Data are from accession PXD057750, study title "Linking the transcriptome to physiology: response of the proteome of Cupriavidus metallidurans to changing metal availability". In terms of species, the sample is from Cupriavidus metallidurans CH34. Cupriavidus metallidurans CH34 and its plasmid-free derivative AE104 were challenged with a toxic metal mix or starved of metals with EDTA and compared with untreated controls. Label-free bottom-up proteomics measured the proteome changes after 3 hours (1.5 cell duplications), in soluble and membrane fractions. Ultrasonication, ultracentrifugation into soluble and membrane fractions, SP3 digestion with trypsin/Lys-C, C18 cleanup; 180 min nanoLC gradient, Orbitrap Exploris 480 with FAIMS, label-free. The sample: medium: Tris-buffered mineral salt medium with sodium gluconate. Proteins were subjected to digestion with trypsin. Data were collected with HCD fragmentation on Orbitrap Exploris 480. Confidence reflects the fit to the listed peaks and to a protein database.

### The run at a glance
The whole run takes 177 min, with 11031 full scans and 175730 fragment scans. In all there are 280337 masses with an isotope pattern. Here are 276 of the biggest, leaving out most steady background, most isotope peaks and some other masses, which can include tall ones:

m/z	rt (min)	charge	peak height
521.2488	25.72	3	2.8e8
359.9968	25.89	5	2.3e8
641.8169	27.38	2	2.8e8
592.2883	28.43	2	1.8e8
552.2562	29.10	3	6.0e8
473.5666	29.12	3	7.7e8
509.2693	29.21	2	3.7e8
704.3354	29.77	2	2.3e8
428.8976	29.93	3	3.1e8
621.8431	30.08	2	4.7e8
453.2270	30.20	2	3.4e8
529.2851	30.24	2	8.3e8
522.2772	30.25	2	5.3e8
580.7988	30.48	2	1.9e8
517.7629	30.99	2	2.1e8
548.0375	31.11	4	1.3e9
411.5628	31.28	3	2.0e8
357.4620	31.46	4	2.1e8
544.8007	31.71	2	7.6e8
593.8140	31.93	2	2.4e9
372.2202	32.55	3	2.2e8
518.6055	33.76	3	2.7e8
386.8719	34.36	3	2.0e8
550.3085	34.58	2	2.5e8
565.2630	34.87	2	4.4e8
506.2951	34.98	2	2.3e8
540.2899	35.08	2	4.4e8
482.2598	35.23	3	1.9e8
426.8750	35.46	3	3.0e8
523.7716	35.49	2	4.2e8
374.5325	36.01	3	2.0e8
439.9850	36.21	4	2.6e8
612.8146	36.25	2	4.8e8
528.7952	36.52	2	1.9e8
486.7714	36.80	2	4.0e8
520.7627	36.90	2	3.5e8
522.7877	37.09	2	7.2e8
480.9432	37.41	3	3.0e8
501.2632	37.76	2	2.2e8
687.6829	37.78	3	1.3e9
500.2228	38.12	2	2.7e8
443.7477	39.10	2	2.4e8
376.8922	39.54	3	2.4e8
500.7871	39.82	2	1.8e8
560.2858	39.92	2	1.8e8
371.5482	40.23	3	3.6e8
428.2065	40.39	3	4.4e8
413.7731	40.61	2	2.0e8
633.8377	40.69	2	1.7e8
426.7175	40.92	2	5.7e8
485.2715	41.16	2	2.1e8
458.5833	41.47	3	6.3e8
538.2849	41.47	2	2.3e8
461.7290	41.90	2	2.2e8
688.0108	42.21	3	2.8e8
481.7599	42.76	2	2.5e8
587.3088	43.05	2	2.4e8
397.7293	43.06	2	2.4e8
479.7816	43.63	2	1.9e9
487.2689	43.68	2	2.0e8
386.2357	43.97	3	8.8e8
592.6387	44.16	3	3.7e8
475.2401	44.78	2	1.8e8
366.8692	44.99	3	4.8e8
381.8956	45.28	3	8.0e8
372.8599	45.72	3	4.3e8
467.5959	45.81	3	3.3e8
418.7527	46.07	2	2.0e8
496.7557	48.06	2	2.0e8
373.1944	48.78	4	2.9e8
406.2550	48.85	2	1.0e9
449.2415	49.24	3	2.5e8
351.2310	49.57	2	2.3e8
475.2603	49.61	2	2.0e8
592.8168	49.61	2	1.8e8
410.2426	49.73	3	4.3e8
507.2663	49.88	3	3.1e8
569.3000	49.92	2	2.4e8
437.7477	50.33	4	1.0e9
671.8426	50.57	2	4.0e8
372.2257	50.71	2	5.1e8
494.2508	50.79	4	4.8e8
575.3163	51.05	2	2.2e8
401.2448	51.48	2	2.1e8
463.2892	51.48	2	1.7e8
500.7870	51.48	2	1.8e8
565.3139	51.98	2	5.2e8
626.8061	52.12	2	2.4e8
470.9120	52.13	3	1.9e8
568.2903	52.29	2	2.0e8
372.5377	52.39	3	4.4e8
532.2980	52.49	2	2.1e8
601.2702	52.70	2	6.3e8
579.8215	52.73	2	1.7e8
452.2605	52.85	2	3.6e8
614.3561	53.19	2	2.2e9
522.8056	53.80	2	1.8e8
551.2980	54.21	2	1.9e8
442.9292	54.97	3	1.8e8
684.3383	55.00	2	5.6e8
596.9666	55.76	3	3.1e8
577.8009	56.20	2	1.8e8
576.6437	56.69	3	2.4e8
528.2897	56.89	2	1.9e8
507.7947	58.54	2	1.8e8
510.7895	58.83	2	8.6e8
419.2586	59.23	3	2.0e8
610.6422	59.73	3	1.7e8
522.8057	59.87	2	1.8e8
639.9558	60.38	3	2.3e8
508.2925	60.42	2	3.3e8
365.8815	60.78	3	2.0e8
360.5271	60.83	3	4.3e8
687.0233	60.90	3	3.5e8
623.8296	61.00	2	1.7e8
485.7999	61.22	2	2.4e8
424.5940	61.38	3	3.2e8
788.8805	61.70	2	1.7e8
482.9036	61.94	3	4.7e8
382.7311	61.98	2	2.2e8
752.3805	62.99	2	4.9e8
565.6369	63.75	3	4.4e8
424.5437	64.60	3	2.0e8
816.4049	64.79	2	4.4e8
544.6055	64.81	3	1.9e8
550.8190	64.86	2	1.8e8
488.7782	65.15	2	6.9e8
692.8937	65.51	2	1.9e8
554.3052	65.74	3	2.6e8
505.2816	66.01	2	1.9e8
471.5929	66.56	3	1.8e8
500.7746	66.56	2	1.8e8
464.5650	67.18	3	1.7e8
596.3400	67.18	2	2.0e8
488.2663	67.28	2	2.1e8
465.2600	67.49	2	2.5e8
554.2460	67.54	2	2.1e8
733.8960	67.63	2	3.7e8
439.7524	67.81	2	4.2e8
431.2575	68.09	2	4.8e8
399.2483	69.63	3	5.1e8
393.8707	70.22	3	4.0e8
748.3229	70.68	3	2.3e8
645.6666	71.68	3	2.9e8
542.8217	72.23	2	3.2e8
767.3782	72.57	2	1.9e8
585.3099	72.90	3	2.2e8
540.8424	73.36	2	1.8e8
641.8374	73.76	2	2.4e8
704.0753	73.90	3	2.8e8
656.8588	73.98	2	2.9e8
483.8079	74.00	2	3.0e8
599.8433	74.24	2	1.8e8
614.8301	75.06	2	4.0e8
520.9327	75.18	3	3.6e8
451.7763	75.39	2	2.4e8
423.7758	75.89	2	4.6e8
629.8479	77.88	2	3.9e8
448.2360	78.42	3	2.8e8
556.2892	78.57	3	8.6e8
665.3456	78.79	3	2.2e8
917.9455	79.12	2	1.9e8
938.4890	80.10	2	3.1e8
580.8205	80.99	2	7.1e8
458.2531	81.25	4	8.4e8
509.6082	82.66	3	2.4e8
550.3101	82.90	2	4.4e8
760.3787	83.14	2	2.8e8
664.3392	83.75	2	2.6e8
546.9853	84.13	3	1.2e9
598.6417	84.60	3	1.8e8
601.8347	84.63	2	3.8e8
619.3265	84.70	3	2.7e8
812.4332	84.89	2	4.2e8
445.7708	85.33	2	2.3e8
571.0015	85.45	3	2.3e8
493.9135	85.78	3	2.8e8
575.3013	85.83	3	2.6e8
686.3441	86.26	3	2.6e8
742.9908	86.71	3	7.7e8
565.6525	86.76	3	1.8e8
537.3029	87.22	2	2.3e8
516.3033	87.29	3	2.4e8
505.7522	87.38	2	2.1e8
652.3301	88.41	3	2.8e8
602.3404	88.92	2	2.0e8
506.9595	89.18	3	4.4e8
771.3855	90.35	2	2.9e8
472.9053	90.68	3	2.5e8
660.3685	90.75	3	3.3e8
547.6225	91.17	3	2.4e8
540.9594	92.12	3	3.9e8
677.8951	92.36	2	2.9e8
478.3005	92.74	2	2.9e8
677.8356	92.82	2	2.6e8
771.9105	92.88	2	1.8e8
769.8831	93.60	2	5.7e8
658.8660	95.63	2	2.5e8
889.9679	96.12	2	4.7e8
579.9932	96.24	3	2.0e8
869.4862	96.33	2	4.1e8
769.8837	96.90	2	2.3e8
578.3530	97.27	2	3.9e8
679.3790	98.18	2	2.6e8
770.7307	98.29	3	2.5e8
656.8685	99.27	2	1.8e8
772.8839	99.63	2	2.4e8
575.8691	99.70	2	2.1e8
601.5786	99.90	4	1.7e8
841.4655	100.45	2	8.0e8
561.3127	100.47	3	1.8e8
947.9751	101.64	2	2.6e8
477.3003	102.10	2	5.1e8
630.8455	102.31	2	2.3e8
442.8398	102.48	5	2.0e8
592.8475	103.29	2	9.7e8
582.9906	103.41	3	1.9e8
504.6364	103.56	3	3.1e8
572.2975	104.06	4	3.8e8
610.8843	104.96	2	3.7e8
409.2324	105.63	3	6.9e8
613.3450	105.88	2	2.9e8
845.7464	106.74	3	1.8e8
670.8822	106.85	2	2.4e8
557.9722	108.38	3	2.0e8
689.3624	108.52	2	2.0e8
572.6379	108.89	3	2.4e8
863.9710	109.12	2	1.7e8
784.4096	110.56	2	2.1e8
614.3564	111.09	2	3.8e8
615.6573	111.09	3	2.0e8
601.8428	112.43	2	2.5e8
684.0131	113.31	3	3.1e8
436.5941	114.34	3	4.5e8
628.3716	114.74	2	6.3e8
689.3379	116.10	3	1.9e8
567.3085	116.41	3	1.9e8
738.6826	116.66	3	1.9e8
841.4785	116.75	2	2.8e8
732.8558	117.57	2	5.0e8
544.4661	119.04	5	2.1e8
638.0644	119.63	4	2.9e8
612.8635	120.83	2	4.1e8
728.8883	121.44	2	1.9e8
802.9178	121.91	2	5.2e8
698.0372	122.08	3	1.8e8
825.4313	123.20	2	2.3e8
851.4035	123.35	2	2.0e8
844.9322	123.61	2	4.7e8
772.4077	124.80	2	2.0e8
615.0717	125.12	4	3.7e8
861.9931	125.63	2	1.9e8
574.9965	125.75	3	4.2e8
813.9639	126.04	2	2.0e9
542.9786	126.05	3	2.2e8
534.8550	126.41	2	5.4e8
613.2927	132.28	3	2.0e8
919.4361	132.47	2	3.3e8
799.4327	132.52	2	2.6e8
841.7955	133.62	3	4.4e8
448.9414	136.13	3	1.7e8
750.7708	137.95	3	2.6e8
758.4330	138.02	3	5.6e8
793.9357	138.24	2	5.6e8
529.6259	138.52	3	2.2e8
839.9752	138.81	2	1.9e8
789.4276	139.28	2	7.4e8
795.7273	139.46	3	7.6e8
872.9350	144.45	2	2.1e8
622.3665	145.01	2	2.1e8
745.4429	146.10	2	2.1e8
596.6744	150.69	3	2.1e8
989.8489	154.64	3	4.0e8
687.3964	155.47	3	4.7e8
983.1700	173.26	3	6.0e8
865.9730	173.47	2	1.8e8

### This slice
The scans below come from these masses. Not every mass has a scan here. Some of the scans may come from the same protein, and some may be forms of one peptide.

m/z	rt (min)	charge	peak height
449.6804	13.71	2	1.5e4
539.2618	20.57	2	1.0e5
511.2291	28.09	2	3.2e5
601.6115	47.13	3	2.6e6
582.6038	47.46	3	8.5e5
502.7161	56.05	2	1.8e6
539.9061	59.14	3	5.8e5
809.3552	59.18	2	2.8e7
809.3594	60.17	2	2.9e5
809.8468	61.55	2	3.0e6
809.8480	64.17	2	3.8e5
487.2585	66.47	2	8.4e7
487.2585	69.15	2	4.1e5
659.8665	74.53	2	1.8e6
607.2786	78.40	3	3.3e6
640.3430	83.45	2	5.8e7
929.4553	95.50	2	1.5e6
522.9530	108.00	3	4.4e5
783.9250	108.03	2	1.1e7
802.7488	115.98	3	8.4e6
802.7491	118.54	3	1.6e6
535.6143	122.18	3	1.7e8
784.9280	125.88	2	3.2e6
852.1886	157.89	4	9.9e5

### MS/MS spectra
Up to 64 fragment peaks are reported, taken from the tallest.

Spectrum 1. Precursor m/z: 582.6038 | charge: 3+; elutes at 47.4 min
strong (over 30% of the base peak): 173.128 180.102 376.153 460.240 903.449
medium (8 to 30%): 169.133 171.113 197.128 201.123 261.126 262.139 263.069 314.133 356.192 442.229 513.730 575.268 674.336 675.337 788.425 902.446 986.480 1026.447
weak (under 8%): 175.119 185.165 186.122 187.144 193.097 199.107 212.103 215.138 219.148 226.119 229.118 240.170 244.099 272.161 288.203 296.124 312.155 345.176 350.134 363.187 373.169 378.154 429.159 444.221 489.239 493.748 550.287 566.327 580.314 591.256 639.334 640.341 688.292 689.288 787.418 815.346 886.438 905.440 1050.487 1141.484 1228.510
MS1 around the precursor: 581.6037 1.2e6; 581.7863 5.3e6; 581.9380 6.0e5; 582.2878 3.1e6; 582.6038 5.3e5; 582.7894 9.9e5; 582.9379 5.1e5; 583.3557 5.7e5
Sequences that fit:
1. TVAVFSDPNC[+57.0215]GYC[+57.0215]KK | confident
Source protein: Thiol:disulfide interchange protein (dsbC, Q1LIG4)
Peak assignments: a2 173.128, b2 201.123, b3 272.161, y8^2+ 513.730, y11^2+ 688.292, y6 815.346, y8 1026.447, y9 1141.484, y10 1228.510
Looks chimeric with: LM[+15.9949]DIVDPTDK, 2+, precursor 581.79. Ions: b2 261.126, y2 262.139, y3 363.187, b3 376.153, y4 460.240, b4 489.239, y5 575.268, y6 674.336, y7 787.418, y8 902.446

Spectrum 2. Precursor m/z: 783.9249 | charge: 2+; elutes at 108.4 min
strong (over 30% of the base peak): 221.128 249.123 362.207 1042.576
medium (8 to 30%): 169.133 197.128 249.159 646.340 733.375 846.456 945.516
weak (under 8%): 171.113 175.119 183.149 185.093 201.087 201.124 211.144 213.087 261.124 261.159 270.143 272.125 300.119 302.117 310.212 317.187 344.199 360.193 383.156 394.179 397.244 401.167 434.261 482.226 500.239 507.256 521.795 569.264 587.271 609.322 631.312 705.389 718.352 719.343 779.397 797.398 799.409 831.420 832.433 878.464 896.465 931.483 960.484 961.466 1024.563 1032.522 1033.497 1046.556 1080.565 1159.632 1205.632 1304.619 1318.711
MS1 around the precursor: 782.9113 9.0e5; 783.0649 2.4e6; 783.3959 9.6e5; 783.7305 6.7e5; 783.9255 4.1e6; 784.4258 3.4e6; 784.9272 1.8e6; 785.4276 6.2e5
Sequences that fit:
1. TFLYPVLSPDSTVK | confident
Source protein: Thiol:disulfide interchange protein (dsbC, Q1LIG4)
Peak assignments: int PV-28 169.133, int SP 185.093, int PV 197.128, int LS 201.124, int PD 213.087, a2 221.128, b2 249.123, int YP 261.124, int FL 261.159, int SPD 300.119, int PVL 310.212, b3-18 344.199, int YPV 360.193, b3 362.207, int PVLS 397.244, int PDST 401.167, y4 434.261, b4-18 507.256, y10^2+ 521.795, int PVLSPD 609.322, y6 646.340, y7 733.375, y8 846.456, y9 945.516, y10-18 1024.563, y10 1042.576, y11 1205.632, y12 1318.711

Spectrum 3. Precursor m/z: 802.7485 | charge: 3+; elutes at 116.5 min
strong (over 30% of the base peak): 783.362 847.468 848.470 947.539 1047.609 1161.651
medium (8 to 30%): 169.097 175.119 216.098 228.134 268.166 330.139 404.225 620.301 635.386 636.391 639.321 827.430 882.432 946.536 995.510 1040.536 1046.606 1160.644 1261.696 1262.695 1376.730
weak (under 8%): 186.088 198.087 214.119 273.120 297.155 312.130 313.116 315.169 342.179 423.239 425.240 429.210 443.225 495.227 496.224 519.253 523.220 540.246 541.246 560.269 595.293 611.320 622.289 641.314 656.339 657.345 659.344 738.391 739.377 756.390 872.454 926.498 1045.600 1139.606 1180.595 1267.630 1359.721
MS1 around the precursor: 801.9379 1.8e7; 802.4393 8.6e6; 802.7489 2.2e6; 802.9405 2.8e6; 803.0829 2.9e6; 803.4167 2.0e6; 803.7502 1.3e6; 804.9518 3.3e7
Sequences that fit:
1. APVPGLYEVNVSGQLVYTDATGR | confident
Source protein: Thiol:disulfide interchange protein (dsbC, Q1LIG4)
Peak assignments: b2 169.097, y1 175.119, b3 268.166, int SGQ 273.120, y4 404.225, y5 519.253, int PGLYE 560.269, y6 620.301, int PGLYEV 659.344, y7 783.362, b8 827.430, y8 882.432, b9 926.498, y9 995.510, b10 1040.536, b11 1139.606, y11 1180.595, y12 1267.630

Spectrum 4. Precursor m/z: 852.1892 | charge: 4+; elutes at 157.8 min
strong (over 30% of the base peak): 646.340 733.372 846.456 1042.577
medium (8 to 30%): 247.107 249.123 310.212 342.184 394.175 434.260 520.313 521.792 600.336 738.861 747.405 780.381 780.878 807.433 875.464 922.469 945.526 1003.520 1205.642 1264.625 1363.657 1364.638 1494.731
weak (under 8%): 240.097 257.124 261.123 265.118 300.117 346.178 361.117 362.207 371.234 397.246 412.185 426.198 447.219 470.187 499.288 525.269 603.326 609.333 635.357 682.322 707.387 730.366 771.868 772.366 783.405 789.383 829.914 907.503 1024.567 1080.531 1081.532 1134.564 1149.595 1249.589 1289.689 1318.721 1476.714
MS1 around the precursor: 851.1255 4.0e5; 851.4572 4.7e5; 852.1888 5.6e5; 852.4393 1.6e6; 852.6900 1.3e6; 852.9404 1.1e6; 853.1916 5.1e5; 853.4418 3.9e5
Relative to scan 2, the neutral mass is about 1838.89 Da heavier. The peaks in common include scan 2's y6, y7, y8, y9, y10, y10^2+, y11 and y12.
Sequences that fit:
1. KIEQTFQQMDNITVYTFLYPVLSPDSTVK | confident
Source protein: Thiol:disulfide interchange protein (dsbC, Q1LIG4)
Peak assignments: int YT-18 247.107, int TF 249.123, int QQ 257.124, int YP 261.123, int YT 265.118, int SPD 300.117, int PVL 310.212, int MDN 361.117, int TFL 362.207, b3 371.234, int YTF-18 394.175, int PVLS 397.246, int YTF 412.185, y4 434.260, b4 499.288, y10^2+ 521.792, int YTFL 525.269, b5 600.336, y11^2+ 603.326, y6 646.340, b11^2+ 682.322, y7 733.372, b12^2+ 738.861, b6 747.405, b13-18^2+ 780.381, b13-17^2+ 780.878, b13^2+ 789.383, b14-18^2+ 829.914, y8 846.456, b7 875.464, y9 945.526, b8 1003.520, y10-18 1024.567, y10 1042.577, b9 1134.564, y11 1205.642, b10 1249.589, y12 1318.721, b12 1476.714

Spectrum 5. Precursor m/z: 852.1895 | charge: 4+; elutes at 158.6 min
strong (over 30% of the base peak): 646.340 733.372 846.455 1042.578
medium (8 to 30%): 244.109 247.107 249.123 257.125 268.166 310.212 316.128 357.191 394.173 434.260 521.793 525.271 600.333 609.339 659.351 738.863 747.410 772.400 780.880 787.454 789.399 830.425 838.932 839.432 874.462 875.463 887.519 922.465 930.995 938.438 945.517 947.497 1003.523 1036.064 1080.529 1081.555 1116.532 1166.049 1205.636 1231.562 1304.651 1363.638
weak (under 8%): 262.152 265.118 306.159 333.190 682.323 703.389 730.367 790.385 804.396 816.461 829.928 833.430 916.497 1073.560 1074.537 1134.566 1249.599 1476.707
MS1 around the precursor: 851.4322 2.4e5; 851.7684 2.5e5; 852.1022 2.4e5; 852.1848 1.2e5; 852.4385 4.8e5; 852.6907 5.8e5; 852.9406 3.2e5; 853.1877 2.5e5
The same precursor as scan 4. The peaks in common include scan 4's y4, y6, y7, y8, y9, y10, y10^2+ and y11.
Sequences that fit:
1. KIEQTFQQMDNITVYTFLYPVLSPDSTVK | confident
Source protein: Thiol:disulfide interchange protein (dsbC, Q1LIG4)
Peak assignments: int YT-18 247.107, int TF 249.123, int QQ 257.125, int YT 265.118, int PVL 310.212, y4 434.260, y10^2+ 521.793, int YTFL 525.271, b5 600.333, y6 646.340, b11^2+ 682.323, b6-17 730.367, y7 733.372, b12^2+ 738.863, b6 747.410, b13-17^2+ 780.880, b13^2+ 789.399, b14-18^2+ 829.928, b14-18^2+ isotope 830.425, b14^2+ 838.932, b14^2+ isotope 839.432, y8 846.455, b7 875.463, y9 945.517, b8 1003.523, y10 1042.578, b9-18 1116.532, b9 1134.566, y11 1205.636, b10-18 1231.562, b10 1249.599, b11 1363.638, b12 1476.707

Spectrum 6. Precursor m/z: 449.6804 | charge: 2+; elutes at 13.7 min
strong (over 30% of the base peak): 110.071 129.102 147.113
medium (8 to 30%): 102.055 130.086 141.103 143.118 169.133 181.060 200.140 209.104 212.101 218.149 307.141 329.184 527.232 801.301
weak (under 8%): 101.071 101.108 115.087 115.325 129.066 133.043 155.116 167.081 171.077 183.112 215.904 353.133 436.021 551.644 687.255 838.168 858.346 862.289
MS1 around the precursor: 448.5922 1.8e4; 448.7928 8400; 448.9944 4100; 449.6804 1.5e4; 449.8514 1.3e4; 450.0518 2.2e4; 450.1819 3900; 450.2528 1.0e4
Sequences that fit:
1. PNC[+57.0215]GYC[+57.0215]K | confident
Source protein: Thiol:disulfide interchange protein (dsbC, Q1LIG4)
Peak assignments: imm. K 101.108, y1-18 129.102, y1-17 130.086, imm. C(cam) 133.043, y1 147.113, b2 212.101, y2 307.141, y4 527.232, y5 687.255, y6 801.301

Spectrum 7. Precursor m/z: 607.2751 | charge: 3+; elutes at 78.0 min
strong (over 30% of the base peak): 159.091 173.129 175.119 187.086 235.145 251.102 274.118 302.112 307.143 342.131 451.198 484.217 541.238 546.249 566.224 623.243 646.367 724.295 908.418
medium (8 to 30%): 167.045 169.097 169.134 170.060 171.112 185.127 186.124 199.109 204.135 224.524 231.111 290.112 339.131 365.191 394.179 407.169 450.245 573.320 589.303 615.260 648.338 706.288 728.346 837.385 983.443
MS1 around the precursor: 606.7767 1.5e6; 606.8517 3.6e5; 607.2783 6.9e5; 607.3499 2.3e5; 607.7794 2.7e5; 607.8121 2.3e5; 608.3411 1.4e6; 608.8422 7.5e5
Sequences that fit:
1. DWM[+15.9949]LNHVALTGN[+0.9840]GSC[+57.0215]K | probable
2. DWMLNH[+15.9949]VALTGN[+0.9840]GSC[+57.0215]K | unlikely
Too few site-determining ions to place the modification firmly.
Source protein: Thiol:disulfide interchange protein (dsbC, Q1LIG4)
Peak assignments, assuming the first: imm. W 159.091, int VA 171.112, int AL 185.127, a2 274.118, y2-17 290.112, b2 302.112, y2 307.143, int LNH 365.191, y3 394.179, b6^2+ 407.169, y4 451.198, y5 566.224, y6 623.243, y7-18 706.288, y7 724.295, y8 837.385, y9 908.418, b8 983.443

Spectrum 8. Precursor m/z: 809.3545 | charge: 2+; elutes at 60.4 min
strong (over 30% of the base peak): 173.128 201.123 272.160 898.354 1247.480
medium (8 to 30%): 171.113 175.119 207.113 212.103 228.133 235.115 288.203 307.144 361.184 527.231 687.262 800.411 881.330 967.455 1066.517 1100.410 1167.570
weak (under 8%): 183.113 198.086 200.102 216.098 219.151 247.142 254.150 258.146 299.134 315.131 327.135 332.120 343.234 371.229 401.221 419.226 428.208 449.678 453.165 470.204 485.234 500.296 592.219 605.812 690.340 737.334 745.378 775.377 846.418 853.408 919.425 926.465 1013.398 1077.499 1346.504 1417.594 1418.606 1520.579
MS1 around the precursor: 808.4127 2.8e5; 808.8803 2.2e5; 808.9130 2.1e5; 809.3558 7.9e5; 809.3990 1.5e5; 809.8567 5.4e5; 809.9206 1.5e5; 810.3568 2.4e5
Compared with scan 1, the neutral mass is about 128.10 Da lighter. Recurring here: scan 1's b2 and b3. Moved by the same mass, divided by the ion's charge: scan 1's y6 to 687.262 (y5 here), y8 to 898.354 (y7 here), y8^2+ to 449.678 (y7^2+ here), y9 to 1013.398 (y8 here), y10 to 1100.410 (y9 here).
Sequences that fit:
1. TVAVFSDPNC[+57.0215]GYC[+57.0215]K | confident
Source protein: Thiol:disulfide interchange protein (dsbC, Q1LIG4)
Peak assignments: int VA 171.113, a2 173.128, b2-18 183.113, b2 201.123, int PN 212.103, int VF-28 219.151, int VF 247.142, b3-18 254.150, b3 272.160, y2 307.144, a4 343.234, b4 371.229, y7^2+ 449.678, y3 470.204, y4 527.231, int PNC[+57.0215]GY 592.219, y5 687.262, y7-17 881.330, y7 898.354, y8 1013.398, y9 1100.410, y10 1247.480, y12 1417.594, y12 isotope 1418.606
Looks chimeric with: FSSQTVNYTLDGER, 2+, precursor 808.88. Ions: y1 175.119, y3 361.184, y6 690.340, y7 853.408, y9 1066.517, y10 1167.570

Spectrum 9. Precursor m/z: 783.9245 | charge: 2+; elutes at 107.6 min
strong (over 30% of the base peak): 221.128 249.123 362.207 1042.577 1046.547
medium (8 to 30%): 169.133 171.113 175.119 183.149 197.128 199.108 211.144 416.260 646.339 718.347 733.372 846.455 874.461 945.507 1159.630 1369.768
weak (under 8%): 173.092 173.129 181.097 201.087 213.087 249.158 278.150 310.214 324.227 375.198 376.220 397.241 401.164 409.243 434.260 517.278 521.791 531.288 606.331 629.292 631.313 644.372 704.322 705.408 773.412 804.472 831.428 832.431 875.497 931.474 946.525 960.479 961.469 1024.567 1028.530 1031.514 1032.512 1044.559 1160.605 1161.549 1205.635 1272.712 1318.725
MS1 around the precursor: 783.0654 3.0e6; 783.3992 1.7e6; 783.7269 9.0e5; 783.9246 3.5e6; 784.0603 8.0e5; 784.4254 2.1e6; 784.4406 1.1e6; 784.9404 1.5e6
Same precursor as scan 2. Shared peaks include that scan's y4, y6, y7, y8, y10, y10^2+, y11 and y12.
Sequences that fit:
1. TFLYPVLSPDSTVK | confident
Source protein: Thiol:disulfide interchange protein (dsbC, Q1LIG4)
Peak assignments: int PV-28 169.133, int PV 197.128, int PD 213.087, a2 221.128, b2 249.123, int PVL 310.214, b3 362.207, int PVLS 397.241, int PDST 401.164, y4 434.260, y10^2+ 521.791, y6 646.339, y7 733.372, y8 846.455, y10-18 1024.567, y10 1042.577, y11 1205.635, y12 1318.725

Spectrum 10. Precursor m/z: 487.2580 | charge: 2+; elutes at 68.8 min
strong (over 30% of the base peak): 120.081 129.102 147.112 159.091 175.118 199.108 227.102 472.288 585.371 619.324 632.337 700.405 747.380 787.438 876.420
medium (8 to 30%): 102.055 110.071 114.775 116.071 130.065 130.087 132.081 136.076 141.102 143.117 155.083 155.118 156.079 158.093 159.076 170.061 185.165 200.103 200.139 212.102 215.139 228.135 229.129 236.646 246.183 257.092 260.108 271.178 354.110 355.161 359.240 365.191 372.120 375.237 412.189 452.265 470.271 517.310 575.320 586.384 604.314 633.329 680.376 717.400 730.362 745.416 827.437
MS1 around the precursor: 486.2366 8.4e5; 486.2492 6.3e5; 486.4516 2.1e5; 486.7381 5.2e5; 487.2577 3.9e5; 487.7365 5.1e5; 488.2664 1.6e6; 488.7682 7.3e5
Sequences that fit:
1. WSDLPLSR | confident
Source protein: Thiol:disulfide interchange protein (dsbC, Q1LIG4)
Peak assignments: y1-17 158.093, imm. W 159.091, y1 175.118, y4-17^2+ 228.135, y4^2+ 236.646, y3 375.237, y4 472.288, y5 585.371, y6 700.405, y7 787.438
Looks chimeric with: GGKPYTLIDTAGLR, 3+, precursor 487.94. Ions: y5 517.310, b6 604.314, y6 632.337, y7 745.416

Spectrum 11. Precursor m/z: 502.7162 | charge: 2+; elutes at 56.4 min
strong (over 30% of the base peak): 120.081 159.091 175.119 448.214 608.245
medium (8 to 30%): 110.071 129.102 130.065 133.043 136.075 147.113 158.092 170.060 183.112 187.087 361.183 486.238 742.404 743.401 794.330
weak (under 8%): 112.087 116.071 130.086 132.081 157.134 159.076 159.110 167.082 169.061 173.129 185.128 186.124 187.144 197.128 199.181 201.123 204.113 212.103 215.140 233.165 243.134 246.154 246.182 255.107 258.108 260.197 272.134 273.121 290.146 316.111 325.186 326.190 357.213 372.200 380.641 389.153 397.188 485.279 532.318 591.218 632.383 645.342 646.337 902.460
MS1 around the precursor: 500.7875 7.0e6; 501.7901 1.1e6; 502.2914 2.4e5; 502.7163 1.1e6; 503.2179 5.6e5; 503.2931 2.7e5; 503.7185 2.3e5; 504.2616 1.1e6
Sequences that fit:
1. [-17.0265]-QVWC[+57.0215]SADR | confident
Source protein: Thiol:disulfide interchange protein (dsbC, Q1LIG4)
Peak assignments: imm. R-17 112.087, imm. C(cam) 133.043, y1-17 158.092, int SA 159.076, imm. W 159.091, y1 175.119, a2 183.112, y2-18 272.134, y2-17 273.121, y2 290.146, y3 361.183, y6-17^2+ 389.153, b3 397.188, y4 448.214, y5-17 591.218, y5 608.245, y6 794.330

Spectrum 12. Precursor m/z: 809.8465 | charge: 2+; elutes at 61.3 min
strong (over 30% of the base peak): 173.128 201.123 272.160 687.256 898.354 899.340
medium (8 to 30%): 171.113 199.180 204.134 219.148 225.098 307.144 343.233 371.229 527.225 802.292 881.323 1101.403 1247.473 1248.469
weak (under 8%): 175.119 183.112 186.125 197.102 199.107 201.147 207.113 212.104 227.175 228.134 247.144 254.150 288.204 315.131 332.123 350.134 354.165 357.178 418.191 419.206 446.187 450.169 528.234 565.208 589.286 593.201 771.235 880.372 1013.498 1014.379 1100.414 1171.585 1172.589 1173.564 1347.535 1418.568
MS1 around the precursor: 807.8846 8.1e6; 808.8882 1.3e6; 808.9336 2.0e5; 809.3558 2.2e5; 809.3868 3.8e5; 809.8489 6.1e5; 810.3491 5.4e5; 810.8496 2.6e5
Compared with scan 8, the neutral mass is about 0.98 Da heavier. Shared peaks include that scan's b2, b3, b4, y2, y4 and y5. Shifted by that mass, divided by the ion's charge: that scan's y7 to 899.340, y7^2+ to 450.169, y8 to 1014.379, y9 to 1101.403, y10 to 1248.469.
Sequences that fit:
1. TVAVFSDPN[+0.9840]C[+57.0215]GYC[+57.0215]K | confident
Source protein: Thiol:disulfide interchange protein (dsbC, Q1LIG4)
Peak assignments: int VA 171.113, a2 173.128, b2-18 183.112, b2 201.123, int VF-28 219.148, int VF 247.144, b3-18 254.150, b3 272.160, y2 307.144, int FSD-18 332.123, a4 343.233, int FSD 350.134, b4 371.229, y7^2+ 450.169, y4 527.225, int PN[+0.9840]C[+57.0215]GY 593.201, y5 687.256, y6 802.292, y7 899.340, y8 1014.379, y9 1101.403, y10 1248.469, y11 1347.535, y12 1418.568

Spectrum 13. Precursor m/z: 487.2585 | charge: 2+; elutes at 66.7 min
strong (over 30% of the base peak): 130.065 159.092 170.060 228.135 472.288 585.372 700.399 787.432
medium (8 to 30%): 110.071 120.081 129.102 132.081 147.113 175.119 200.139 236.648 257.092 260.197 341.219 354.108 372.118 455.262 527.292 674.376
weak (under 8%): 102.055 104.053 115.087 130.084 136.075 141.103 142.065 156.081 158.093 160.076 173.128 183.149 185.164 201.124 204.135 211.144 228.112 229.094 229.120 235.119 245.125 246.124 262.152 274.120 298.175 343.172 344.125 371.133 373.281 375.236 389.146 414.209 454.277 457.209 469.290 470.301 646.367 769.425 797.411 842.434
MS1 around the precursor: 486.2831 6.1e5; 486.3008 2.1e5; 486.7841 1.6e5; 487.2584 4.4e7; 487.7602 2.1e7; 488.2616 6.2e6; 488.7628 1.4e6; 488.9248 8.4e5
The same precursor as scan 10, but 2 min earlier. The peaks in common include scan 10's y1, y3, y4, y4^2+, y5, y6 and y7.
Sequences that fit:
1. WSDLPLSR | confident
Source protein: Thiol:disulfide interchange protein (dsbC, Q1LIG4)
Peak assignments: y1-17 158.093, imm. W 159.092, int LS-28 173.128, y1 175.119, int LP-28 183.149, int LS 201.124, int LP 211.144, y4-17^2+ 228.135, int DL 229.120, y4^2+ 236.648, y2-17 245.125, a2 246.124, y2 262.152, b2 274.120, int PLS 298.175, b3-18 371.133, y3 375.236, b3 389.146, y4-18 454.277, y4-17 455.262, y4 472.288, y5 585.372, y6 700.399, y7-18 769.425, y7 787.432

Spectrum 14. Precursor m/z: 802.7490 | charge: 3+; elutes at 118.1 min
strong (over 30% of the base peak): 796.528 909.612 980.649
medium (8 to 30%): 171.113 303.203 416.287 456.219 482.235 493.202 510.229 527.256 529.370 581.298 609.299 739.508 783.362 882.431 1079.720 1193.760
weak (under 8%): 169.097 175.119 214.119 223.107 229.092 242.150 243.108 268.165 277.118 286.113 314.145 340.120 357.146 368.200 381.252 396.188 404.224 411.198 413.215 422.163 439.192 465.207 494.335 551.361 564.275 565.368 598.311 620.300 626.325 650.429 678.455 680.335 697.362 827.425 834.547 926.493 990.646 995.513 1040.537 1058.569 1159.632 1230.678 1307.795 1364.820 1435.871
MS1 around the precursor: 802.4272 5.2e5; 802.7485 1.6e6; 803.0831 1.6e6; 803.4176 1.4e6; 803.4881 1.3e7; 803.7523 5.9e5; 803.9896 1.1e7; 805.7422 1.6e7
The same precursor as scan 3, but 2 min later. Shared peaks include scan 3's b9, b10, y1, y4, y6, y7, y8 and y9.
Sequences that fit:
1. APVPGLYEVNVSGQLVYTDATGR | probable
Source protein: Thiol:disulfide interchange protein (dsbC, Q1LIG4)
Peak assignments: b2 169.097, y1 175.119, b3 268.165, y4 404.224, y6 620.300, y7 783.362, b8 827.425, y8 882.431, b9 926.493, y9 995.513, b10 1040.537
Looks chimeric with: VAAGNNVAIGPILLGVK, 2+, precursor 803.49. Ions: b2 171.113, b3 242.150, y3 303.203, b5 413.215, y4 416.287, b6 527.256, y5 529.370, b7 626.325, b8 697.362, y7 739.508, y8 796.528, y9 909.612, y10 980.649, y11 1079.720, y12 1193.760, y13 1307.795, y14 1364.820

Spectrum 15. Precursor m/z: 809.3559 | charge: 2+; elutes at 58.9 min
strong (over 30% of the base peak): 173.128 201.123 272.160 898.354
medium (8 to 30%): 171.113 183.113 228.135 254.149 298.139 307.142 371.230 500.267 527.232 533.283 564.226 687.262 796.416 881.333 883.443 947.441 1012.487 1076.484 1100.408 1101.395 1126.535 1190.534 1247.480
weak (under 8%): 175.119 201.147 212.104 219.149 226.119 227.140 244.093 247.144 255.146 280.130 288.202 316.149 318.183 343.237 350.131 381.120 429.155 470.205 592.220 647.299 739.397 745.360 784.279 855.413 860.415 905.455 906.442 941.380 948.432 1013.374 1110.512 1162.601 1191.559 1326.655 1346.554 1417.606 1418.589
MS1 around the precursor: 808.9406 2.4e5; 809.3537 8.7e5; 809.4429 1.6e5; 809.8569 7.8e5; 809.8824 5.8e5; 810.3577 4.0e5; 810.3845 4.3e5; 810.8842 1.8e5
Same precursor as scan 8, but 2 min earlier. Recurring here: scan 8's y2, y3, y4, y5, y7, y9, y10 and y12.
Sequences that fit:
1. TVAVFSDPNC[+57.0215]GYC[+57.0215]K | confident
Source protein: Thiol:disulfide interchange protein (dsbC, Q1LIG4)
Peak assignments: int VA 171.113, a2 173.128, b2-18 183.113, b2 201.123, int PN 212.104, int VF-28 219.149, int VF 247.144, b3-18 254.149, b3 272.160, y2 307.142, int AVF 318.183, int FSD 350.131, b4 371.230, int C[+57.0215]GY 381.120, int PNC[+57.0215]G 429.155, y3 470.205, y4 527.232, int PNC[+57.0215]GY 592.220, y5 687.262, y6-17 784.279, y7-17 881.333, y7 898.354, y8 1013.374, y9 1100.408, y10 1247.480, y11 1346.554, y12 1417.606

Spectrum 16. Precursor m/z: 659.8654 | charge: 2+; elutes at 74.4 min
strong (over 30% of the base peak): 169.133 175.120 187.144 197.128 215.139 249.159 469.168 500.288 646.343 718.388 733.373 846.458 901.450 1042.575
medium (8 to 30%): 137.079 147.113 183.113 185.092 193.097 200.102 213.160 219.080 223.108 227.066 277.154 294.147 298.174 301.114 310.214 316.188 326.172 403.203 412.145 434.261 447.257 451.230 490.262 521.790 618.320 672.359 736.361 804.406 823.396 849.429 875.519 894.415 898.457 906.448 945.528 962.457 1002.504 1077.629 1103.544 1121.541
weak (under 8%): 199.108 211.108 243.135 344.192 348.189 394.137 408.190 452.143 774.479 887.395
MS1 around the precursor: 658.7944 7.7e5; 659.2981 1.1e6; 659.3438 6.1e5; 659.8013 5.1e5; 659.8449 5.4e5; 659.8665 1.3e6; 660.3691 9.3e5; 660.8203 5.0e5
Against scan 9, this peptide measures about 248.12 Da lighter. The peaks in common include scan 9's y4, y6, y7, y8, y10 and y10^2+.
Sequences that fit:
1. LYPVLSPDSTVK | confident
Source protein: Thiol:disulfide interchange protein (dsbC, Q1LIG4)
Peak assignments: y1 147.113, a2 249.159, b2 277.154, int LSP 298.174, int PVL 310.214, y4 434.261, y10^2+ 521.790, y6 646.343, y7 733.373, y8 846.458, y9 945.528, y10 1042.575

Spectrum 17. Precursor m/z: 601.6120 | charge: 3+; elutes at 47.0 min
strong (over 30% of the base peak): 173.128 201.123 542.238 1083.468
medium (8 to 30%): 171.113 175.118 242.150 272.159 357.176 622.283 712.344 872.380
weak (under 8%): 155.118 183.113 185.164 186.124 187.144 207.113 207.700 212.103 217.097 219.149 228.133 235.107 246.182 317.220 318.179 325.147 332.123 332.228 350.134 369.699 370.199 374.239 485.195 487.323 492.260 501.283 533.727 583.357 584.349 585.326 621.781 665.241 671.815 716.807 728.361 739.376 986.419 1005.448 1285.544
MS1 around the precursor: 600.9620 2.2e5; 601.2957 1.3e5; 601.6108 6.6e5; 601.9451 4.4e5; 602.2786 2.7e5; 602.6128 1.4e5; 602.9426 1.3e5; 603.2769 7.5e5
Sequences that fit:
1. TVAVFSDPNC[+57.0215]GYC[+57.0215]K[+57.0215]K | possible
2. TVAVFSDPNC[+57.0215]GYC[+57.0215]KK[+57.0215] | unlikely
Too few site-determining ions to place the modification firmly.
Source protein: Thiol:disulfide interchange protein (dsbC, Q1LIG4), if the peptide is right
Peak assignments, assuming the first: int VA 171.113, a2 173.128, b2-18 183.113, b2 201.123, int FS-28 207.113, int PN 212.103, int FS-18 217.097, int FS 235.107, b3 272.159, int AVF 318.179, int FSD-18 332.123, y2 332.228, int FSD 350.134, y7-17^2+ 485.195, y3 492.260, y8-17^2+ 533.727, y8^2+ 542.238, y5 712.344, y11^2+ 716.807, y6 872.380, y7 986.419, y8 1083.468, y10 1285.544

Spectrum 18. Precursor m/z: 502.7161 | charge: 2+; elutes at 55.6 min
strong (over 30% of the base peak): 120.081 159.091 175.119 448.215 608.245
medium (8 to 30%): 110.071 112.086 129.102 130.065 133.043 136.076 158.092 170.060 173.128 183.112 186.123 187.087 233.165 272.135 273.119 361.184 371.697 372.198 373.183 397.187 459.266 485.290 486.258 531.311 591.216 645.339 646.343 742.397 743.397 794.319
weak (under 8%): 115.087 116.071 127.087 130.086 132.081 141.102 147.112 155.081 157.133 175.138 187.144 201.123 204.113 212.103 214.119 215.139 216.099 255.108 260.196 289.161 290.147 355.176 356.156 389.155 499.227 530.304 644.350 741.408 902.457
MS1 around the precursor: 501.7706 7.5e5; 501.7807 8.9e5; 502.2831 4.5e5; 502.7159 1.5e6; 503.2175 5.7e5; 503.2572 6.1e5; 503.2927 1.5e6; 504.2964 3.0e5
The same precursor as scan 11. Recurring here: scan 11's b3, y1, y2, y3, y4, y5 and y6.
Sequences that fit:
1. [-17.0265]-QVWC[+57.0215]SADR | confident
Source protein: Thiol:disulfide interchange protein (dsbC, Q1LIG4)
Peak assignments: imm. R-17 112.086, imm. C(cam) 133.043, y1-17 158.092, imm. W 159.091, y1 175.119, a2 183.112, y4-17^2+ 216.099, y2-18 272.135, y2-17 273.119, y2 290.147, y3 361.184, y6-17^2+ 389.155, b3 397.187, y4 448.215, y5-17 591.216, y5 608.245, y6 794.319

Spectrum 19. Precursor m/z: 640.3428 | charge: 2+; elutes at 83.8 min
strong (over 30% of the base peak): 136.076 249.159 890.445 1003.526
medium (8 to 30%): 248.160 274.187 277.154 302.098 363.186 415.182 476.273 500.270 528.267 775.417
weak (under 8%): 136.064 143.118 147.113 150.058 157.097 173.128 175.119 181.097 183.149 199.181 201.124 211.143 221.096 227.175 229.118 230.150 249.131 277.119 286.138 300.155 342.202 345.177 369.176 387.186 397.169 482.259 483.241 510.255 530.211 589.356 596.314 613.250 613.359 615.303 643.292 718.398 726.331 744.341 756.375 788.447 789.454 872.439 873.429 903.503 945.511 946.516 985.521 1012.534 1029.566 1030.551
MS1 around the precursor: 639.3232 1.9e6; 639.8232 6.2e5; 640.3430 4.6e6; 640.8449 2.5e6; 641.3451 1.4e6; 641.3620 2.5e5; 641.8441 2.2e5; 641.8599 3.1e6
Sequences that fit:
1. YIIN[+0.9840]GELIDTK | confident
Source protein: Thiol:disulfide interchange protein (dsbC, Q1LIG4)
Peak assignments: imm. Y 136.076, y1 147.113, int II-28 199.181, int IN[+0.9840]-28 201.124, int II 227.175, int IN[+0.9840] 229.118, y2-18 230.150, y2 248.160, a2 249.159, b2 277.154, int IN[+0.9840]G 286.138, int GEL 300.155, int N[+0.9840]GE 302.098, int IIN[+0.9840] 342.202, y3-18 345.177, y3 363.186, int IN[+0.9840]GE 415.182, y4 476.273, y5 589.356, y6 718.398, y7 775.417, y8-18 872.439, y8-17 873.429, y8 890.445, y9-18 985.521, y9 1003.526

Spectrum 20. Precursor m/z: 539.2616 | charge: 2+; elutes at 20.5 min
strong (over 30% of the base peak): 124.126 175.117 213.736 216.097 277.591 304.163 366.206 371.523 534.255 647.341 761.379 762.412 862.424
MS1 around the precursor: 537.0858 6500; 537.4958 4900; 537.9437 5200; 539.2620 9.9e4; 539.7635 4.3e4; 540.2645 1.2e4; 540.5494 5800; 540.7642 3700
Sequences that fit:
1. TNTNLTEER | confident
Source protein: Thiol:disulfide interchange protein (dsbC, Q1LIG4)
Peak assignments: y1 175.117, b2 216.097, y2 304.163, y4 534.255, y5 647.341, y6 761.379, y7 862.424

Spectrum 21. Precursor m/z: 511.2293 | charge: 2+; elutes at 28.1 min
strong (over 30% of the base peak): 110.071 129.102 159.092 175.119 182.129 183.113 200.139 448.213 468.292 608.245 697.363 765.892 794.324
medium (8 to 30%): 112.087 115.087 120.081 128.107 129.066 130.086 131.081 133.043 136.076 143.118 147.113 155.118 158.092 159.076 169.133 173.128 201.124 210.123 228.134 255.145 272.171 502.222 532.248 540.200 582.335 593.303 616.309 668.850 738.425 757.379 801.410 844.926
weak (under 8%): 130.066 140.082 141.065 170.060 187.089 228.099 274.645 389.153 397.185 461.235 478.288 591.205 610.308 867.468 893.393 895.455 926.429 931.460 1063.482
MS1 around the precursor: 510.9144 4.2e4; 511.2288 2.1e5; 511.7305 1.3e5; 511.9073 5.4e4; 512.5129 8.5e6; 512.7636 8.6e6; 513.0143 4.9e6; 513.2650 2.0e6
Compared with scan 11, the neutral mass is about 17.03 Da heavier. Recurring here: scan 11's y1, y4, y5 and y6.
Sequences that fit:
1. QVWC[+57.0215]SADR | confident
Source protein: Thiol:disulfide interchange protein (dsbC, Q1LIG4)
Peak assignments: imm. R-17 112.087, imm. C(cam) 133.043, y1-17 158.092, imm. W 159.092, y1 175.119, a2 200.139, b2-18 210.123, b2 228.134, y6-17^2+ 389.153, b3-17 397.185, y4 448.213, p-18^2+ 502.222, y5 608.245, y6 794.324, y7 893.393

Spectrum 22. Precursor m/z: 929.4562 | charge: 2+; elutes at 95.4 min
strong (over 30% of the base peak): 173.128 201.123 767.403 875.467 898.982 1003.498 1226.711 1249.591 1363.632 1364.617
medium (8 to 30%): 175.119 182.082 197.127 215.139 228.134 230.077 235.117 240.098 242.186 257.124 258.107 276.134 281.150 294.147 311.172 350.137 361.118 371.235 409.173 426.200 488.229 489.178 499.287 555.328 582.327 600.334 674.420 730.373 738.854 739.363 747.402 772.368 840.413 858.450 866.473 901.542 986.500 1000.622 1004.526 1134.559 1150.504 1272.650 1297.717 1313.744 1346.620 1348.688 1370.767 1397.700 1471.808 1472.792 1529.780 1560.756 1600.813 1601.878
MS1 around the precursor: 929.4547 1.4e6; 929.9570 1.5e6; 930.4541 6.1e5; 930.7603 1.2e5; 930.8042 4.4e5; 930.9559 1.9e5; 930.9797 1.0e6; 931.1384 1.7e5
Relative to scan 4, this peptide measures about 1547.83 Da lighter. Shared peaks include that scan's b3, b4, b5, b6, b7, b9, b10 and b12^2+.
Sequences that fit:
1. KIEQTFQQMDNITVY | confident
Source protein: Thiol:disulfide interchange protein (dsbC, Q1LIG4)
Peak assignments: y1 182.082, b2 242.186, y2 281.150, int MDN 361.118, b3 371.235, int QMDN 489.178, b4 499.287, b5-18 582.327, b5 600.334, b6-17 730.373, b12^2+ 738.854, b12^2+ isotope 739.363, b6 747.402, b7 875.467, b8-17 986.500, b9 1134.559, b10 1249.591, b11-17 1346.620, b11 1363.632, b13-17 1560.756

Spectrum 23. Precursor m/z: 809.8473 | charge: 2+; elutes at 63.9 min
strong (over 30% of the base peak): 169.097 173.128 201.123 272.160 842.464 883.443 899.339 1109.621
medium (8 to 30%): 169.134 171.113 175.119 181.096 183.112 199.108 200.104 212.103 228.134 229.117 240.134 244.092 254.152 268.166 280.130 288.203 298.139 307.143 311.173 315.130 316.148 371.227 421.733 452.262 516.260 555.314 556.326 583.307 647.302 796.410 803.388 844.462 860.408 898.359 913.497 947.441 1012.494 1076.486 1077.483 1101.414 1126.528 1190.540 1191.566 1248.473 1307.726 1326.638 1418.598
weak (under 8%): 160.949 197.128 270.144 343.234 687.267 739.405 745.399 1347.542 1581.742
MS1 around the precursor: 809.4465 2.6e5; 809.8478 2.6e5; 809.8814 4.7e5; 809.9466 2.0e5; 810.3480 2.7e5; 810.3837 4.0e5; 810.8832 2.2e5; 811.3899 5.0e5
The same precursor as scan 12, but 3 min later. The peaks in common include that scan's b4, y2, y5, y7, y9, y10, y11 and y12.
Sequences that fit:
1. TVAVFSDPN[+0.9840]C[+57.0215]GYC[+57.0215]K | probable
Source protein: Thiol:disulfide interchange protein (dsbC, Q1LIG4)
Peak assignments: a2 173.128, b2-18 183.112, b2 201.123, b3-18 254.152, b3 272.160, y2 307.143, a4 343.234, b4 371.227, y5 687.267, y7 899.339, y9 1101.414, y10 1248.473, y11 1347.542, y12 1418.598

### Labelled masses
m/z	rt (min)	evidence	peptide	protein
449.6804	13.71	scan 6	PNC[+57.0215]GYC[+57.0215]K	dsbC
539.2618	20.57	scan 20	TNTNLTEER	dsbC
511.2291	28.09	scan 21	QVWC[+57.0215]SADR	dsbC
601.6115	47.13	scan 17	TVAVFSDPNC[+57.0215]GYC[+57.0215]K[+57.0215]K (only a guess)	dsbC, if the peptide is right
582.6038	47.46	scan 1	TVAVFSDPNC[+57.0215]GYC[+57.0215]KK	dsbC
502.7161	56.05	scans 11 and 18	[-17.0265]-QVWC[+57.0215]SADR	dsbC
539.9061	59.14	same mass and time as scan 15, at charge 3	TVAVFSDPNC[+57.0215]GYC[+57.0215]K	dsbC
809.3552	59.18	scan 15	TVAVFSDPNC[+57.0215]GYC[+57.0215]K	dsbC
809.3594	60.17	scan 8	TVAVFSDPNC[+57.0215]GYC[+57.0215]K	dsbC
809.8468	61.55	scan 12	TVAVFSDPN[+0.9840]C[+57.0215]GYC[+57.0215]K	dsbC
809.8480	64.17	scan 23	TVAVFSDPN[+0.9840]C[+57.0215]GYC[+57.0215]K	dsbC
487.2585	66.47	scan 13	WSDLPLSR	dsbC
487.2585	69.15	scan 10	WSDLPLSR	dsbC
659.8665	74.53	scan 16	LYPVLSPDSTVK	dsbC
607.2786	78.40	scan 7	DWM[+15.9949]LNHVALTGN[+0.9840]GSC[+57.0215]K (site uncertain)	dsbC
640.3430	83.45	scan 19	YIIN[+0.9840]GELIDTK	dsbC
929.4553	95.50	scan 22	KIEQTFQQMDNITVY	dsbC
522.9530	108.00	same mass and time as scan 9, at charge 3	TFLYPVLSPDSTVK	dsbC
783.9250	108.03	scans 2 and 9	TFLYPVLSPDSTVK	dsbC
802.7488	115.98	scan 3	APVPGLYEVNVSGQLVYTDATGR	dsbC
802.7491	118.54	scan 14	APVPGLYEVNVSGQLVYTDATGR	dsbC
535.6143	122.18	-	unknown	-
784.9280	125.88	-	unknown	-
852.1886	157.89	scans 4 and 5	KIEQTFQQMDNITVYTFLYPVLSPDSTVK	dsbC

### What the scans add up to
- Scans 1, 2, 3, 4, 5, 6, 7, 8, 9, 10, 11, 12, 13, 14, 15, 16, 18, 19, 20, 21, 22 and 23: 13 peptides of Thiol:disulfide interchange protein (dsbC, Q1LIG4). These scans cover residues 62-104, 113-120, 132-174, 177-184 and 190-205 of its 252 residues. Scan 17 may belong here too.